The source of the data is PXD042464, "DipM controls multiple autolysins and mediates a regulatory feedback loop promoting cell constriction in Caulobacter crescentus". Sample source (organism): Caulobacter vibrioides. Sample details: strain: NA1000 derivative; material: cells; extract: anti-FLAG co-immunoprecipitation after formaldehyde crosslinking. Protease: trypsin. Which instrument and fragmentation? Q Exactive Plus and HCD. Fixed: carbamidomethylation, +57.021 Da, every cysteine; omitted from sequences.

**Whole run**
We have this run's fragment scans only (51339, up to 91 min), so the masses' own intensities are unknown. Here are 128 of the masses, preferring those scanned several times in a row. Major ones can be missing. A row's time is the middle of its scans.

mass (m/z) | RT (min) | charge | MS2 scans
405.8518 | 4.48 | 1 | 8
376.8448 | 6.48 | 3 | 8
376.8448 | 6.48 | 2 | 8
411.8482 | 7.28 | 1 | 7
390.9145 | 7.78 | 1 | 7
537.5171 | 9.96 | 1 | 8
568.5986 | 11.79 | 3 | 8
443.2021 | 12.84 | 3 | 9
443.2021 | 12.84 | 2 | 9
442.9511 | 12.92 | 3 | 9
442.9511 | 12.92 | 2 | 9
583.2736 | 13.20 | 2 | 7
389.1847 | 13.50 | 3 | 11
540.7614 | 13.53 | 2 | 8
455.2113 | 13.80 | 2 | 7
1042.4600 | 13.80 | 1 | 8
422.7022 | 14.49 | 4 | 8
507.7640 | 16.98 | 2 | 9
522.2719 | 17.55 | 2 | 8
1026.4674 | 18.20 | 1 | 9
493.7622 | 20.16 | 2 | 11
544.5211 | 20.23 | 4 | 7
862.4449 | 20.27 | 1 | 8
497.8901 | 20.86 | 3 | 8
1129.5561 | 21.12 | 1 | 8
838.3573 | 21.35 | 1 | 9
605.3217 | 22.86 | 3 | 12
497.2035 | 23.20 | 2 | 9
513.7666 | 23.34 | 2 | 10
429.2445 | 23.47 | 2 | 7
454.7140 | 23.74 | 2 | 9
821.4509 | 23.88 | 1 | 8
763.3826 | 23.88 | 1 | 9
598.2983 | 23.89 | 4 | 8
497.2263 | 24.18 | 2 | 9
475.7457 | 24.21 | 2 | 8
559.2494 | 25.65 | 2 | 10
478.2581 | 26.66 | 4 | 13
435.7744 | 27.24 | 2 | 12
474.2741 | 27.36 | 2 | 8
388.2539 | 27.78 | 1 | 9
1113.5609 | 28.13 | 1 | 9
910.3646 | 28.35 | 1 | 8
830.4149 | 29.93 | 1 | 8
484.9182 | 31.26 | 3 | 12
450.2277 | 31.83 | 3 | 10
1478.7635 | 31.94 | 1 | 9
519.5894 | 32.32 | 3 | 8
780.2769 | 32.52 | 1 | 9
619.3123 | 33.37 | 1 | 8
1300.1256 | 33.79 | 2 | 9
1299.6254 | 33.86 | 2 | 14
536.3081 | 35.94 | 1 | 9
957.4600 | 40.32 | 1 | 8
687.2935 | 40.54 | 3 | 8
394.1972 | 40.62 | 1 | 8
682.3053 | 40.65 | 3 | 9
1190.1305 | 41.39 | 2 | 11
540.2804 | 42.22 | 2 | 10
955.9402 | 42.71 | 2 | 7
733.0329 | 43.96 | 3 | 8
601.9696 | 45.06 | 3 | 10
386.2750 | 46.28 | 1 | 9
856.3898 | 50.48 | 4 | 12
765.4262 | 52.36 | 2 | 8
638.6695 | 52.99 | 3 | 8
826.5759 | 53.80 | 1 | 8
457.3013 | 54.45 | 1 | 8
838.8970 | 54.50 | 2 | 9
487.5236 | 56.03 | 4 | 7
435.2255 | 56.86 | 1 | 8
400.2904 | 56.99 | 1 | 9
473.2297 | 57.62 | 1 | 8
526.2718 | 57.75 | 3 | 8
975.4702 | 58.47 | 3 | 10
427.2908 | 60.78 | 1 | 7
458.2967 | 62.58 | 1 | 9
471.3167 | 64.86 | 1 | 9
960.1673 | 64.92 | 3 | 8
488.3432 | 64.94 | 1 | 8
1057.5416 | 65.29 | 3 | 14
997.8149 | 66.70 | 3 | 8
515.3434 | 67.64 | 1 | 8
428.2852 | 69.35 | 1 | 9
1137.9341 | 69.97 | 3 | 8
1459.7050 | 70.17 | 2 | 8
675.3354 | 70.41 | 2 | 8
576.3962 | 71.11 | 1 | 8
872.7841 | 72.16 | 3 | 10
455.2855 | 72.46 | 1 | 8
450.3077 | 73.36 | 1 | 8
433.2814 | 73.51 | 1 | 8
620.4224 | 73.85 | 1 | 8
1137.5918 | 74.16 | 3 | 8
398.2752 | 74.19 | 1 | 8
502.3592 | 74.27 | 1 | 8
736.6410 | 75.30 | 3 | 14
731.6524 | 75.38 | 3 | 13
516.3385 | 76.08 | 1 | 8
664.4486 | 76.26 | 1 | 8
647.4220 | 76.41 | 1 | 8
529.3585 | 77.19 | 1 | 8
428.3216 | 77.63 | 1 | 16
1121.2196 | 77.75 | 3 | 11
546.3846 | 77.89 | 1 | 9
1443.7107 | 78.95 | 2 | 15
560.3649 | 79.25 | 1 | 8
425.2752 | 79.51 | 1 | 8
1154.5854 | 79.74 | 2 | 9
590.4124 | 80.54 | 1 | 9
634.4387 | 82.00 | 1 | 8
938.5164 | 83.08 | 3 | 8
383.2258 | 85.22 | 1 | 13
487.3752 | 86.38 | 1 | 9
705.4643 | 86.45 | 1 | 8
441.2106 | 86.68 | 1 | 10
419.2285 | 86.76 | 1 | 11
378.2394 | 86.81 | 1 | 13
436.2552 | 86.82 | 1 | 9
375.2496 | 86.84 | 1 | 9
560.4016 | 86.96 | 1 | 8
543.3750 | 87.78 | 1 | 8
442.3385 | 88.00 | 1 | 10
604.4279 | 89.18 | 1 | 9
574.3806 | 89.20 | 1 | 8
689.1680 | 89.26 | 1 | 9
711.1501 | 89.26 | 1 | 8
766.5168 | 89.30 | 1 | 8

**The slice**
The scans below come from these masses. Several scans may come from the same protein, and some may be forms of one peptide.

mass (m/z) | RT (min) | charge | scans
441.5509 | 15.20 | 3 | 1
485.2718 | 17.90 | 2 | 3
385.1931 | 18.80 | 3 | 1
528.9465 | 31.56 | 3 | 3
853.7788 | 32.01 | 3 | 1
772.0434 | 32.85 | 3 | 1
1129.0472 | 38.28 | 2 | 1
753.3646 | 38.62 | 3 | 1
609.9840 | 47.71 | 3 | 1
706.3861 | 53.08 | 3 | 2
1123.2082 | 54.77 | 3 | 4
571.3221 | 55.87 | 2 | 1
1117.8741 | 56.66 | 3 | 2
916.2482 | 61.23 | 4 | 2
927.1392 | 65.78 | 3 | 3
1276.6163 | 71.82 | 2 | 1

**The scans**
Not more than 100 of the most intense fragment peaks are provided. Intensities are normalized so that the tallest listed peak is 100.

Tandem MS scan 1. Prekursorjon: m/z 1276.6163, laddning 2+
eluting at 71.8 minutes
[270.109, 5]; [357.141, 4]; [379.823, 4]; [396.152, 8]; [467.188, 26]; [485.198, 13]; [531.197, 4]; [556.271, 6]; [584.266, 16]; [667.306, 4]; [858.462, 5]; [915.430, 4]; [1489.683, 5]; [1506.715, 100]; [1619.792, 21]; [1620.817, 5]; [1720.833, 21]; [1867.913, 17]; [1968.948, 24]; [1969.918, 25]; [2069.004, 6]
ID: SGPDGAVTFTLPEAGMYWVNANVR
Chance of being right: 0.90
From: DUF4198 domain-containing protein (CCNA_03157, A0A0H3CE32)
Peak identities: 858.462 y7; 1506.715 y13; 1619.792 y14; 1720.833 y15; 1867.913 y16; 1968.948 y17; 357.141 b4; 485.198 b6; 584.266 b7; 1489.683 y13-NH3; 396.152 b5-H2O; 467.188 b6-H2O; 667.306 b8-H2O; 915.430 b10-H2O; 556.271 a7; 270.109 internal GPD

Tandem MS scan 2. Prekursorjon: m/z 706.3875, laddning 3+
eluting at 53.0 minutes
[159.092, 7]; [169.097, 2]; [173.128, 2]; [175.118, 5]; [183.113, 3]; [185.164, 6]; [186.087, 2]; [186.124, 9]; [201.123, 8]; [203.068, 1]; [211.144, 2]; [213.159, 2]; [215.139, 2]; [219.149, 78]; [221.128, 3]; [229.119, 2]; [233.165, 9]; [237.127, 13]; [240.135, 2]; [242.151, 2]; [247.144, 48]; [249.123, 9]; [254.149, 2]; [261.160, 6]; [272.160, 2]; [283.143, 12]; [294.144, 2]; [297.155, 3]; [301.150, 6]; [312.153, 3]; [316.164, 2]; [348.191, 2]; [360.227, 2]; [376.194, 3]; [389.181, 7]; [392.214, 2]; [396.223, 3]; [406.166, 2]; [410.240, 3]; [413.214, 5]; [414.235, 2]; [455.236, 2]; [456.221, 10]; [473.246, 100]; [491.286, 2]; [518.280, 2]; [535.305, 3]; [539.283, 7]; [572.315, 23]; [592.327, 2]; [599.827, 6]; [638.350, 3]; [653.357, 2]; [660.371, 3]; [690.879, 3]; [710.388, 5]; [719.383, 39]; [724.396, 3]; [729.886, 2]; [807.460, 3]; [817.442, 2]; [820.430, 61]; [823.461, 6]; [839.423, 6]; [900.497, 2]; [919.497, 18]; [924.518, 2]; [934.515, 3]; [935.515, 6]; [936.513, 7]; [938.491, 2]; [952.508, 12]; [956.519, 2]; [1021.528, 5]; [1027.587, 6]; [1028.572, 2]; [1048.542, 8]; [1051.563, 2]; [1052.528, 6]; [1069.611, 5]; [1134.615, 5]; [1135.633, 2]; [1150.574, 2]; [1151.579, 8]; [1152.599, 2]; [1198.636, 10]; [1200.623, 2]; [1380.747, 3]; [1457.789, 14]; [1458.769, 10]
ID: FVIDGKPAAGLEVTFVPGGSR
Chance of being right: 0.99
From: DUF4198 domain-containing protein (CCNA_03157, A0A0H3CE32)
Peak identities: 175.118 y1; 376.194 y4; 473.246 y5; 237.127 y5²⁺; 572.315 y6; 719.383 y7; 820.430 y8; 919.497 y9; 1048.542 y10; 247.144 b2; 360.227 b3; 660.371 b6; 956.519 b10; 1069.611 b11; 535.305 b11²⁺; 1198.636 b12; 599.827 b12²⁺; 455.236 y5-H2O; 456.221 y5-NH3; 1380.747 b14-H2O; 690.879 b14-H2O²⁺; 219.149 a2; 169.097 internal PA; 173.128 internal VT-CO; 183.113 internal VT-H2O; 185.164 internal VI-CO; 186.124 internal GK; 201.123 internal VT; 213.159 internal VI; 221.128 internal TF-CO; 229.119 internal ID; 240.135 internal PAA; 242.151 internal AGL; 249.123 internal TF; 254.149 internal VPG; 297.155 internal PAAG; 301.150 internal DGK; 348.191 internal VTF; 410.240 internal PAAGL; 414.235 internal IDGK; 539.283 internal PAAGLE

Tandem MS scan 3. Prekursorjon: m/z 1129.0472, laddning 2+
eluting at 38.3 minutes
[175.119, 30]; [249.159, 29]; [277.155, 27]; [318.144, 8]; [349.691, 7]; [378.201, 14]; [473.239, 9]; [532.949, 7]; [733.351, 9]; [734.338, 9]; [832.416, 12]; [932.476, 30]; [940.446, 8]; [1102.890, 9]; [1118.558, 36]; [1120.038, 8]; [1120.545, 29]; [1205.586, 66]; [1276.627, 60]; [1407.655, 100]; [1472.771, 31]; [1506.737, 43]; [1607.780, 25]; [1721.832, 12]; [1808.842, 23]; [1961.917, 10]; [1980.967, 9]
ID: IYTASNTVMASWTENGEVKR
Chance of being right: 0.99
From: DUF4198 domain-containing protein (CCNA_03157, A0A0H3CE32)
Peak identities: 175.119 y1; 932.476 y8; 1118.558 y9; 1205.586 y10; 1276.627 y11; 1407.655 y12; 1506.737 y13; 1607.780 y14; 1721.832 y15; 1808.842 y16; 940.446 y17²⁺; 277.155 b2; 378.201 b3; 733.351 b7-H2O; 734.338 b7-NH3; 832.416 b8-H2O; 249.159 a2; 1120.038 parent-H2O²⁺; 1120.545 parent-NH3²⁺

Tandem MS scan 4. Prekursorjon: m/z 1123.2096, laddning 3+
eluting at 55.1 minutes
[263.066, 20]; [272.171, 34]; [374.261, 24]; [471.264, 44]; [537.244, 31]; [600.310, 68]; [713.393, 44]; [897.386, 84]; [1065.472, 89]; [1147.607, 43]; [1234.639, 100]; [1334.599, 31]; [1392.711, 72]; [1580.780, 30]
ID: GGPGM(ox)GGAPGAAPAPATPLAGDGMSASYTAVIEAQRP
Chance of being right: 0.90
From: DUF4198 domain-containing protein (CCNA_03157, A0A0H3CE32)
Peak identities: 272.171 y2; 471.264 y4; 600.310 y5; 713.393 y6; 1147.607 y10; 1234.639 y11; 1392.711 y13; 1580.780 y15; 897.386 b12; 1065.472 b14; 1334.599 b17

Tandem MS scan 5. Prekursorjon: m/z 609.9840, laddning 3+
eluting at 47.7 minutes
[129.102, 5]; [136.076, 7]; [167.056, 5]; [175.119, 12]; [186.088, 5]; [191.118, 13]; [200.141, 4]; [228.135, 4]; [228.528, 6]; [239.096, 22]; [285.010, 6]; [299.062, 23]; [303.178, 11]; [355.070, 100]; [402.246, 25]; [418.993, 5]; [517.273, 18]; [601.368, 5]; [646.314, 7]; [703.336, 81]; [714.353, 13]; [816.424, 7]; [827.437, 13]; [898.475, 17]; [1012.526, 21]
ID: AFASHSLLANIGEDVAGR
Chance of being right: 0.99
From: Phosphoenolpyruvate carboxylase (ppc, Q9A871)
Peak identities: 175.119 y1; 303.178 y3; 402.246 y4; 517.273 y5; 646.314 y6; 703.336 y7; 816.424 y8; 714.353 b7; 827.437 b8; 898.475 b9; 1012.526 b10; 191.118 a2; 186.088 internal AN; 200.141 internal NI-CO; 228.135 internal NI

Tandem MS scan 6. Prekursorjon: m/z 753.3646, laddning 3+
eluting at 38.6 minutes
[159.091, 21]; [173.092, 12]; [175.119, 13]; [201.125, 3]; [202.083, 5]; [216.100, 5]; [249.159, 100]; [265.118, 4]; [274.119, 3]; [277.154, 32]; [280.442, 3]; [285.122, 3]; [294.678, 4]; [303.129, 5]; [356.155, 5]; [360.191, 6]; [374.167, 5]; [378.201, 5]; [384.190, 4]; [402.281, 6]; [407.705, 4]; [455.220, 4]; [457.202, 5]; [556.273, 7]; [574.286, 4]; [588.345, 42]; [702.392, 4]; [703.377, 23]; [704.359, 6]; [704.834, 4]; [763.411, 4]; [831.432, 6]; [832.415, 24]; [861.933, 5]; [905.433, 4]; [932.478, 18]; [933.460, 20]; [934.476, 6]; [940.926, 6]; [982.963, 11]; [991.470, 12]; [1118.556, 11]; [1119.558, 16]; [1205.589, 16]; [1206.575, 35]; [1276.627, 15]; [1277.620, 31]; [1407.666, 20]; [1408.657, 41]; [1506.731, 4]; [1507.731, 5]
Against scan 3, this peptide measures about 0.99 Da heavier. Recurring here: scan 3's b2, b3 and y1. Moved by the same mass: scan 3's y8 to 933.460, y9 to 1119.558, y10 to 1206.575, y11 to 1277.620, y12 to 1408.657.
ID: IYTASNTVMASWTEN(deam)GEVKR
Chance of being right: 0.95
From: DUF4198 domain-containing protein (CCNA_03157, A0A0H3CE32)
Peak identities: 175.119 y1; 402.281 y3; 588.345 y5; 294.678 y5²⁺; 703.377 y6; 832.415 y7; 933.460 y8; 1119.558 y9; 1206.575 y10; 1277.620 y11; 1408.657 y12; 704.834 y12²⁺; 1507.731 y13; 905.433 y16²⁺; 940.926 y17²⁺; 991.470 y18²⁺; 277.154 b2; 378.201 b3; 407.705 y7-H2O²⁺; 982.963 y18-NH3²⁺; 360.191 b3-H2O; 249.159 a2; 173.092 internal TA; 201.125 internal TV; 202.083 internal SN; 216.100 internal NT; 265.118 internal YT; 274.119 internal SW; 285.122 internal SNT-H2O; 303.129 internal SNT; 374.167 internal TASN; 159.091 imm(W)

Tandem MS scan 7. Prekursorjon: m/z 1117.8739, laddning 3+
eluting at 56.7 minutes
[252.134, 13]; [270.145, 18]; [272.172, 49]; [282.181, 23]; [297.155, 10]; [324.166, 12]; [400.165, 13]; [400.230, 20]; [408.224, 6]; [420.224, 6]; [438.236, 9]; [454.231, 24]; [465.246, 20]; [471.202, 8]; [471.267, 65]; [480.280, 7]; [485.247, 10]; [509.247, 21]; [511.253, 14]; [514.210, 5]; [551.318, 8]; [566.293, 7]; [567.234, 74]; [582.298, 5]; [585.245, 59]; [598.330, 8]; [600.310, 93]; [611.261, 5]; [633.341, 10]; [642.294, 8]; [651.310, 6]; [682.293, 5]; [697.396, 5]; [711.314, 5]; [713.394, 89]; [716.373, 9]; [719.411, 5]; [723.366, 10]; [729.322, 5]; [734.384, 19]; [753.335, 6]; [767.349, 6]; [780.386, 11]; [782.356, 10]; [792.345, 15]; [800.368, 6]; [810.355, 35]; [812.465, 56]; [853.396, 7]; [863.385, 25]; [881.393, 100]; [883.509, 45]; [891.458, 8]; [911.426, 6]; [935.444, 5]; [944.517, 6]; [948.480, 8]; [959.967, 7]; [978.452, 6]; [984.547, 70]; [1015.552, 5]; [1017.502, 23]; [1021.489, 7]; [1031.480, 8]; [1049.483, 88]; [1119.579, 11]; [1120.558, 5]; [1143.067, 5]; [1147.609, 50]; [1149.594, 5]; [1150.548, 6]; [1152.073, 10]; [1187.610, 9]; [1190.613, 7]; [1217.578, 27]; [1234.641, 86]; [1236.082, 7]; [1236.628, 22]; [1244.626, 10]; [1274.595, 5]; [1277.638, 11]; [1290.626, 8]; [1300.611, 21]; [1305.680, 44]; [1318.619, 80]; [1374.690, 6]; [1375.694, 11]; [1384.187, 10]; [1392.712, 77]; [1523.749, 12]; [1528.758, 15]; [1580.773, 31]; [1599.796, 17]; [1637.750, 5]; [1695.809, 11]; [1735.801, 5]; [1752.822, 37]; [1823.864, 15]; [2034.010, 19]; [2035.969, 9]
Relative to scan 4, this peptide measures about 16.01 Da lighter. The peaks in common include that scan's y2, y4, y5, y6, y10, y11, y13 and y15. Moved by the same mass: that scan's b12 to 881.393, b14 to 1049.483, b17 to 1318.619.
ID: GGPGMGGAPGAAPAPATPLAGDGMSASYTAVIEAQRP
Chance of being right: 0.99
From: DUF4198 domain-containing protein (CCNA_03157, A0A0H3CE32)
Peak identities: 272.172 y2; 400.230 y3; 471.267 y4; 600.310 y5; 713.394 y6; 812.465 y7; 984.547 y9; 1147.609 y10; 1234.641 y11; 1305.680 y12; 1392.712 y13; 1523.749 y14; 1580.773 y15; 1695.809 y16; 1752.822 y17; 1823.864 y18; 2034.010 y20; 1017.502 y20²⁺; 1152.073 y23²⁺; 1384.187 y29²⁺; 400.165 b5; 514.210 b7; 585.245 b8; 682.293 b9; 810.355 b11; 881.393 b12; 978.452 b13; 1049.483 b14; 1217.578 b16; 1318.619 b17; 1528.758 b19; 1599.796 b20; 582.298 y5-H2O; 1374.690 y13-H2O; 1375.694 y13-NH3; 1735.801 y17-NH3; 959.967 y19-H2O²⁺; 1143.067 y23-H2O²⁺; 567.234 b8-H2O; 792.345 b11-H2O; 863.385 b12-H2O; 1031.480 b14-H2O; 1300.611 b17-H2O; 782.356 a11; 853.396 a12; 1021.489 a14; 1290.626 a17; 252.134 internal PAT-H2O; 270.145 internal PAT; 282.181 internal PLA; 297.155 internal APGA; 438.236 internal PAPAT; 454.231 internal PLAGD; 465.246 internal PGAAPA; 471.202 internal PGMGGA; 480.280 internal PATPL; 485.247 internal EAQR; 511.253 internal PLAGDG; 551.318 internal PATPLA

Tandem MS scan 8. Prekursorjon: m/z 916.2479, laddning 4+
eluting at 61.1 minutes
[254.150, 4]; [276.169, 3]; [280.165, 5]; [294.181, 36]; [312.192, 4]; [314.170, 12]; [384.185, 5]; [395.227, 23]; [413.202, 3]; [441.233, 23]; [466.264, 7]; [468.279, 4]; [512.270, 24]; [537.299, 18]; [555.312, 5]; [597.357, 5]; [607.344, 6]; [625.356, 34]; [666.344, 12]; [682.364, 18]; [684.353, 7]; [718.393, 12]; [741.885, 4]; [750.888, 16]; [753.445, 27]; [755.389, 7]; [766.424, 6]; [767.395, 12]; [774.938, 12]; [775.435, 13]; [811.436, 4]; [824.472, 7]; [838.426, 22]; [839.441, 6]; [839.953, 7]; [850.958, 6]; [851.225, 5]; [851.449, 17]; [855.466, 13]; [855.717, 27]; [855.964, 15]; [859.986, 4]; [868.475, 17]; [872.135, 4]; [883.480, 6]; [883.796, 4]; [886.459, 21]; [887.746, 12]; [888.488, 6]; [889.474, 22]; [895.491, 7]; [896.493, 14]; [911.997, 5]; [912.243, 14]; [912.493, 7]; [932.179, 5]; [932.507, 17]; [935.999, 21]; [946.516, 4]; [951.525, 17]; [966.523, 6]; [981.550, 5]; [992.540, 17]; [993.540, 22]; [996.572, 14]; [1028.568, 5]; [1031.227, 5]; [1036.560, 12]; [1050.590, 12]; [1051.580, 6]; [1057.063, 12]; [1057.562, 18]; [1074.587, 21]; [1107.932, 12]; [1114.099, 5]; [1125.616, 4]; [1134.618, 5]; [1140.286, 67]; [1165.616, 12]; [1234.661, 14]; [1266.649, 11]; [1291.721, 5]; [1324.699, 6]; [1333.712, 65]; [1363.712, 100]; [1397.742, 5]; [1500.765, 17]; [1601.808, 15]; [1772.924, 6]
ID: DKPTLEALKPTGQGLELVAVTHPTDVIATEAATFK
Chance of being right: 0.99
From: DUF4198 domain-containing protein (CCNA_03157, A0A0H3CE32)
Peak identities: 294.181 y2; 395.227 y3; 466.264 y4; 537.299 y5; 666.344 y6; 767.395 y7; 838.426 y8; 951.525 y9; 1050.590 y10; 1165.616 y11; 1266.649 y12; 1363.712 y13; 682.364 y13²⁺; 1500.765 y14; 750.888 y14²⁺; 1601.808 y15; 850.958 y16²⁺; 886.459 y17²⁺; 935.999 y18²⁺; 992.540 y19²⁺; 1057.063 y20²⁺; 1234.661 y24²⁺; 1333.712 y26²⁺; 889.474 y26³⁺; 1397.742 y27²⁺; 932.179 y27³⁺; 993.540 y29³⁺; 1036.560 y30³⁺; 1107.932 y32³⁺; 1140.286 y33³⁺; 855.466 y33⁴⁺; 555.312 b5; 684.353 b6; 755.389 b7; 868.475 b8; 996.572 b9; 775.435 b15²⁺; 839.953 b16²⁺; 896.493 b17²⁺; 981.550 b19²⁺; 276.169 y2-H2O; 741.885 y14-H2O²⁺; 1324.699 y26-H2O²⁺; 851.449 b8-NH3; 766.424 b15-H2O²⁺; 911.997 parent-NH3⁴⁺; 312.192 internal PTL; 314.170 internal LEA; 384.185 internal PTGQ; 413.202 internal PTDV; 441.233 internal PTLE; 512.270 internal PTLEA; 625.356 internal PTLEAL; 855.717 y33⁴⁺ isotope; 855.964 y33⁴⁺ 2nd isotope; 912.243 parent-NH3⁴⁺ isotope; 912.493 parent-NH3⁴⁺ 2nd isotope; 932.507 y27³⁺ isotope; 1057.562 y20²⁺ isotope

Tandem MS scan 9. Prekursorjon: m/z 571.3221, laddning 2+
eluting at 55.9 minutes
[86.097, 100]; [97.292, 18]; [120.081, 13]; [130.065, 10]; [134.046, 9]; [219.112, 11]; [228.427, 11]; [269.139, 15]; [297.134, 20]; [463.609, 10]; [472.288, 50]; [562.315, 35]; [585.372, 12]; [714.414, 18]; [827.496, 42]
ID: QWLELPLSR
Chance of being right: 0.99
From: Phosphoenolpyruvate carboxylase (ppc, Q9A871)
Peak identities: 472.288 y4; 585.372 y5; 714.414 y6; 827.496 y7; 297.134 b2-H2O; 562.315 parent-H2O²⁺; 86.097 imm(L/I)

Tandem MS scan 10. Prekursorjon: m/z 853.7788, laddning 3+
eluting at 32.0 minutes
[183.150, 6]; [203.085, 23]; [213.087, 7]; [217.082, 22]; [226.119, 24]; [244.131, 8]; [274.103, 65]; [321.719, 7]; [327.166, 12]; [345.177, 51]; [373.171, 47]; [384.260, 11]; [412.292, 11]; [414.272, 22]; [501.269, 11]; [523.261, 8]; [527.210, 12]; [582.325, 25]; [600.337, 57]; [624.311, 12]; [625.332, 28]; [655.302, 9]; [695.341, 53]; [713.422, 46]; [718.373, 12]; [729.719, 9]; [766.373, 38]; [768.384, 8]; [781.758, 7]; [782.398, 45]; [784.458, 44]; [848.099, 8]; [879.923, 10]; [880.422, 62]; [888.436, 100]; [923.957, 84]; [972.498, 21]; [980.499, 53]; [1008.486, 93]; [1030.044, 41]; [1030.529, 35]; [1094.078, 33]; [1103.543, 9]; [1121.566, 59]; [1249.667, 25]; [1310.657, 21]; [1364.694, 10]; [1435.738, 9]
ID: TDGVKVIAPDGAADKIQNAATGQYR
Chance of being right: 0.99
From: DUF4198 domain-containing protein (CCNA_03157, A0A0H3CE32)
Peak identities: 523.261 y4; 624.311 y5; 695.341 y6; 880.422 y8; 1008.486 y9; 1121.566 y10; 1249.667 y11; 625.332 y11²⁺; 1364.694 y12; 1435.738 y13; 718.373 y13²⁺; 782.398 y15²⁺; 888.436 y17²⁺; 923.957 y18²⁺; 980.499 y19²⁺; 1030.044 y20²⁺; 1094.078 y21²⁺; 781.758 y23³⁺; 217.082 b2; 274.103 b3; 373.171 b4; 501.269 b5; 600.337 b6; 713.422 b7; 784.458 b8; 1310.657 b14; 879.923 y17-NH3²⁺; 582.325 b6-H2O; 345.177 a4; 848.099 parent-NH3³⁺; 213.087 internal PD; 244.131 internal DK; 384.260 internal GVKV; 412.292 internal KVIA; 527.210 internal PDGAAD

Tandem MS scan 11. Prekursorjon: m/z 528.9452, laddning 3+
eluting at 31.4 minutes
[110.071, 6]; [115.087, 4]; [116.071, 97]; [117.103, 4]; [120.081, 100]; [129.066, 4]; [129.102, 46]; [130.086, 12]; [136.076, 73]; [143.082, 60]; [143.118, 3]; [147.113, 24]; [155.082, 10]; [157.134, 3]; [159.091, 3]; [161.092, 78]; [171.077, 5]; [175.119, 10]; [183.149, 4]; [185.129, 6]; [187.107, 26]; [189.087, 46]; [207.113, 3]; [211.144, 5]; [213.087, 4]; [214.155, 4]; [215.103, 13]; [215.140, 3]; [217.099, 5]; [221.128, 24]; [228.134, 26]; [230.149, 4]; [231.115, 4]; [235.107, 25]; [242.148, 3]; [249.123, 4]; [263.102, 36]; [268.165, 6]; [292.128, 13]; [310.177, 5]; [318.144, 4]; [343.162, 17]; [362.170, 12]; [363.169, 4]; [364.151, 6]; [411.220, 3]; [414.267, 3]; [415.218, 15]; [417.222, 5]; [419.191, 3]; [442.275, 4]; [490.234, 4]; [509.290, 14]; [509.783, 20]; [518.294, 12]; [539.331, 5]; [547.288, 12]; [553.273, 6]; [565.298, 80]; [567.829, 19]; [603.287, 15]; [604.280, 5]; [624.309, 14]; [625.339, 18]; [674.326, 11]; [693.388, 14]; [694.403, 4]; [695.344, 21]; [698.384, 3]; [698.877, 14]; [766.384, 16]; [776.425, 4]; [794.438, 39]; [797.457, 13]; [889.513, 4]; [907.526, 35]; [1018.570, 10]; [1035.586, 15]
ID: STFDVQLTKPGTYK
Chance of being right: 0.99
From: DUF4198 domain-containing protein (CCNA_03157, A0A0H3CE32)
Peak identities: 147.113 y1; 310.177 y2; 411.220 y3; 565.298 y5; 693.388 y6; 794.438 y7; 907.526 y8; 1035.586 y9; 518.294 y9²⁺; 567.829 y10²⁺; 625.339 y11²⁺; 698.877 y12²⁺; 189.087 b2; 129.102 y1-H2O; 130.086 y1-NH3; 547.288 y5-H2O; 776.425 y7-H2O; 889.513 y8-H2O; 509.290 y9-H2O²⁺; 509.783 y9-NH3²⁺; 171.077 b2-H2O; 318.144 b3-H2O; 161.092 a2; 155.082 internal PG; 187.107 internal DV-CO; 214.155 internal QL-CO; 215.103 internal DV; 215.140 internal LT; 221.128 internal TF-CO; 228.134 internal VQ; 230.149 internal TK; 235.107 internal FD-CO; 242.148 internal QL; 249.123 internal TF; 263.102 internal FD; 343.162 internal DVQ; 362.170 internal FDV; 364.151 internal TFD; 419.191 internal PGTY; 120.081 imm(F); 136.076 imm(Y)

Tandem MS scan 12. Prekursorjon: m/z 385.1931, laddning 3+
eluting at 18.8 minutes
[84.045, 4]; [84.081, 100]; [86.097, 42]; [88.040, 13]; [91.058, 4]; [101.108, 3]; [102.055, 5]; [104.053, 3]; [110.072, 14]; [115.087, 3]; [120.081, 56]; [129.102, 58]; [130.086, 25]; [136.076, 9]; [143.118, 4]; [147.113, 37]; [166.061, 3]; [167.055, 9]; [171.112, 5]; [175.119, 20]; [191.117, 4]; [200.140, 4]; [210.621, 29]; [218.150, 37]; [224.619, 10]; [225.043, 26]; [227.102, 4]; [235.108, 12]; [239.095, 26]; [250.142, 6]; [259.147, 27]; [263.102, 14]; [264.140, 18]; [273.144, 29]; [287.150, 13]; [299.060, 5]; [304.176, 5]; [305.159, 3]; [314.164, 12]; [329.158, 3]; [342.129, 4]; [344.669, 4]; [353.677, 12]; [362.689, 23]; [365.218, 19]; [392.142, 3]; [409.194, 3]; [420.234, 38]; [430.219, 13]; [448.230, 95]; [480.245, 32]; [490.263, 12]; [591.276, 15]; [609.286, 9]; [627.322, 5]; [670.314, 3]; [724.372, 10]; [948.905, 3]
ID: FRGSPEDFAK
Chance of being right: 0.99
From: DUF4198 domain-containing protein (CCNA_03157, A0A0H3CE32)
Peak identities: 147.113 y1; 218.150 y2; 365.218 y3; 480.245 y4; 609.286 y5; 353.677 y6²⁺; 304.176 b2; 448.230 b4; 224.619 b4²⁺; 273.144 b5²⁺; 129.102 y1-H2O; 130.086 y1-NH3; 200.140 y2-H2O; 591.276 y5-H2O; 344.669 y6-H2O²⁺; 287.150 b2-NH3; 430.219 b4-H2O; 264.140 b5-H2O²⁺; 420.234 a4; 227.102 internal PE; 235.108 internal DF-CO; 263.102 internal DF; 342.129 internal PED; 392.142 internal EDF; 84.045 imm(E-H2O); 84.081 imm(K-NH3); 88.040 imm(D); 101.108 imm(K); 102.055 imm(E); 120.081 imm(F)

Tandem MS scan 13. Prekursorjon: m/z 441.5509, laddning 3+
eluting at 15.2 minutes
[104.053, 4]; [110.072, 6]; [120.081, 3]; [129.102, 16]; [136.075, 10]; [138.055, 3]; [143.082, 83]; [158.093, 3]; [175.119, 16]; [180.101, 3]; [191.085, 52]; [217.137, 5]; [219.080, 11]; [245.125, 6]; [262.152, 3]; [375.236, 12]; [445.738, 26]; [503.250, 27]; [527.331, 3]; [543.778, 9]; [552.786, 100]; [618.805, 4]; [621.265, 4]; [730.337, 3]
ID: SMVDRETEISR
Chance of being right: 0.99
From: Phosphoenolpyruvate carboxylase (ppc, Q9A871)
Peak identities: 175.119 y1; 262.152 y2; 375.236 y3; 445.738 y7²⁺; 503.250 y8²⁺; 552.786 y9²⁺; 219.080 b2; 158.093 y1-NH3; 245.125 y2-NH3; 543.778 y9-H2O²⁺; 191.085 a2; 104.053 imm(M)

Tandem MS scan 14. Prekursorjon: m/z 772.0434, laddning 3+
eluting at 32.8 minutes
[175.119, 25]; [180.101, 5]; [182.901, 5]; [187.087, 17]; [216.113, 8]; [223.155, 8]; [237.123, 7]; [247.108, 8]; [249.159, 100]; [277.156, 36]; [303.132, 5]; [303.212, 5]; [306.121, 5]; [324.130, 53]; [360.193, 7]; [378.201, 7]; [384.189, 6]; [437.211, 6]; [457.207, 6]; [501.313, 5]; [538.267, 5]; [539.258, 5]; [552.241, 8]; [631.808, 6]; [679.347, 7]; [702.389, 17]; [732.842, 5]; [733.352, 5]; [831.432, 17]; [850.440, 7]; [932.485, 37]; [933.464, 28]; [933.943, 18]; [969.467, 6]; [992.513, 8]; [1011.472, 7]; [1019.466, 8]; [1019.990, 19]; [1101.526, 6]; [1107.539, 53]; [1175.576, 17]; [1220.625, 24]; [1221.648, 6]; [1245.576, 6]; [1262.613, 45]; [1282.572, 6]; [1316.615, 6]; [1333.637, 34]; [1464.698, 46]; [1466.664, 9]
ID: no peptide assigned

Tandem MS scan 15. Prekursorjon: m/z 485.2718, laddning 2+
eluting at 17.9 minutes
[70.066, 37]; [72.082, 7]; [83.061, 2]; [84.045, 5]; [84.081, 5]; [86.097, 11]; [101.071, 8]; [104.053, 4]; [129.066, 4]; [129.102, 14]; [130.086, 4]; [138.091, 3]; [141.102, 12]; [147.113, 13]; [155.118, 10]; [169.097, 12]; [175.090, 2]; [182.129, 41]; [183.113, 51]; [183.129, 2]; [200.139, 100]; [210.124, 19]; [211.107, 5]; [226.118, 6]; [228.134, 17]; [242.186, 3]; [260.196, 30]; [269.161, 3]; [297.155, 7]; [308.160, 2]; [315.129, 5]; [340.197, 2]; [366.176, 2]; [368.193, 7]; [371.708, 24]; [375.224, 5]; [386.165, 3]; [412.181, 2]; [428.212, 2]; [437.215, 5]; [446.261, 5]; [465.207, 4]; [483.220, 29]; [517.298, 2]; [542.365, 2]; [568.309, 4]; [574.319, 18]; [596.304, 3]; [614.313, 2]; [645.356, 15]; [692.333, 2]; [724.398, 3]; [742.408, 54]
ID: QVPAGAADLK
Chance of being right: 0.99
From: DUF4198 domain-containing protein (CCNA_03157, A0A0H3CE32)
Peak identities: 147.113 y1; 260.196 y2; 375.224 y3; 446.261 y4; 517.298 y5; 574.319 y6; 645.356 y7; 742.408 y8; 371.708 y8²⁺; 228.134 b2; 129.102 y1-H2O; 130.086 y1-NH3; 242.186 y2-H2O; 724.398 y8-H2O; 210.124 b2-H2O; 211.107 b2-NH3; 308.160 b3-NH3; 692.333 b8-H2O; 101.071 a1; 200.139 a2; 129.066 internal AG; 141.102 internal PA-CO; 169.097 internal PA; 226.118 internal PAG; 297.155 internal PAGA; 315.129 internal GAAD; 368.193 internal PAGAA; 483.220 internal PAGAAD; 70.066 imm(P); 72.082 imm(V); 84.045 imm(Q-NH3); 84.081 imm(K-NH3); 86.097 imm(L/I)

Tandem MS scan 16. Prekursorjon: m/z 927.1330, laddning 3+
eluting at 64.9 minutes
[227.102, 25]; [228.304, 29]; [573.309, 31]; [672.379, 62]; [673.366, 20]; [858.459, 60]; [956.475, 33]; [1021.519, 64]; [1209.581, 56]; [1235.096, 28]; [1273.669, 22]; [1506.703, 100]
ID: VKSGPDGAVTFTLPEAGMYWVNANVR
Chance of being right: 0.60
Alternative assignments: none of these, probability 0.40
From: DUF4198 domain-containing protein (CCNA_03157, A0A0H3CE32), if the peptide is right
Peak identities: 573.309 y5; 672.379 y6; 858.459 y7; 1021.519 y8; 1209.581 y10; 1506.703 y13; 1273.669 b13; 227.102 internal PE

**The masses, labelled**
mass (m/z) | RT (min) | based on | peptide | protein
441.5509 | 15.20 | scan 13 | SMVDRETEISR | ppc
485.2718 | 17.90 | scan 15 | QVPAGAADLK | DUF4198 domain-containing protein (A0A0H3CE32)
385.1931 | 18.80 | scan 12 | FRGSPEDFAK | DUF4198 domain-containing protein (A0A0H3CE32)
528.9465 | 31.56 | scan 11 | STFDVQLTKPGTYK | DUF4198 domain-containing protein (A0A0H3CE32)
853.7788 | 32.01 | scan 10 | TDGVKVIAPDGAADKIQNAATGQYR | DUF4198 domain-containing protein (A0A0H3CE32)
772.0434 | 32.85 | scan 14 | unlabelled | -
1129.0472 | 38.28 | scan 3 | IYTASNTVMASWTENGEVKR | DUF4198 domain-containing protein (A0A0H3CE32)
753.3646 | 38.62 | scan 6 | IYTASNTVMASWTEN(deam)GEVKR | DUF4198 domain-containing protein (A0A0H3CE32)
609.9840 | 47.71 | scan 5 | AFASHSLLANIGEDVAGR | ppc
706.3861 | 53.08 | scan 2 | FVIDGKPAAGLEVTFVPGGSR | DUF4198 domain-containing protein (A0A0H3CE32)
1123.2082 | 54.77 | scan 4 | GGPGM(ox)GGAPGAAPAPATPLAGDGMSASYTAVIEAQRP | DUF4198 domain-containing protein (A0A0H3CE32)
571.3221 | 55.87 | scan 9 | QWLELPLSR | ppc
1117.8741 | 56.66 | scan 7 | GGPGMGGAPGAAPAPATPLAGDGMSASYTAVIEAQRP | DUF4198 domain-containing protein (A0A0H3CE32)
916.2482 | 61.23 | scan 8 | DKPTLEALKPTGQGLELVAVTHPTDVIATEAATFK | DUF4198 domain-containing protein (A0A0H3CE32)
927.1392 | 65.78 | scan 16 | VKSGPDGAVTFTLPEAGMYWVNANVR (uncertain) | DUF4198 domain-containing protein (A0A0H3CE32), if the peptide is right
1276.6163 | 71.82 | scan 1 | SGPDGAVTFTLPEAGMYWVNANVR | DUF4198 domain-containing protein (A0A0H3CE32)

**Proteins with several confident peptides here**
- Scans 1, 2, 3, 4, 6, 7, 8, 10, 11, 12 and 15: 9 peptides of DUF4198 domain-containing protein (CCNA_03157, A0A0H3CE32). These scans cover residues 68-146, 161-216, 228-251 and 258-294 of its 294 residues. Scan 16 may belong here too.
- Scans 5, 9 and 13: 3 peptides of Phosphoenolpyruvate carboxylase (ppc, Q9A871). These scans cover residues 83-100, 159-169 and 550-558 of its 909 residues.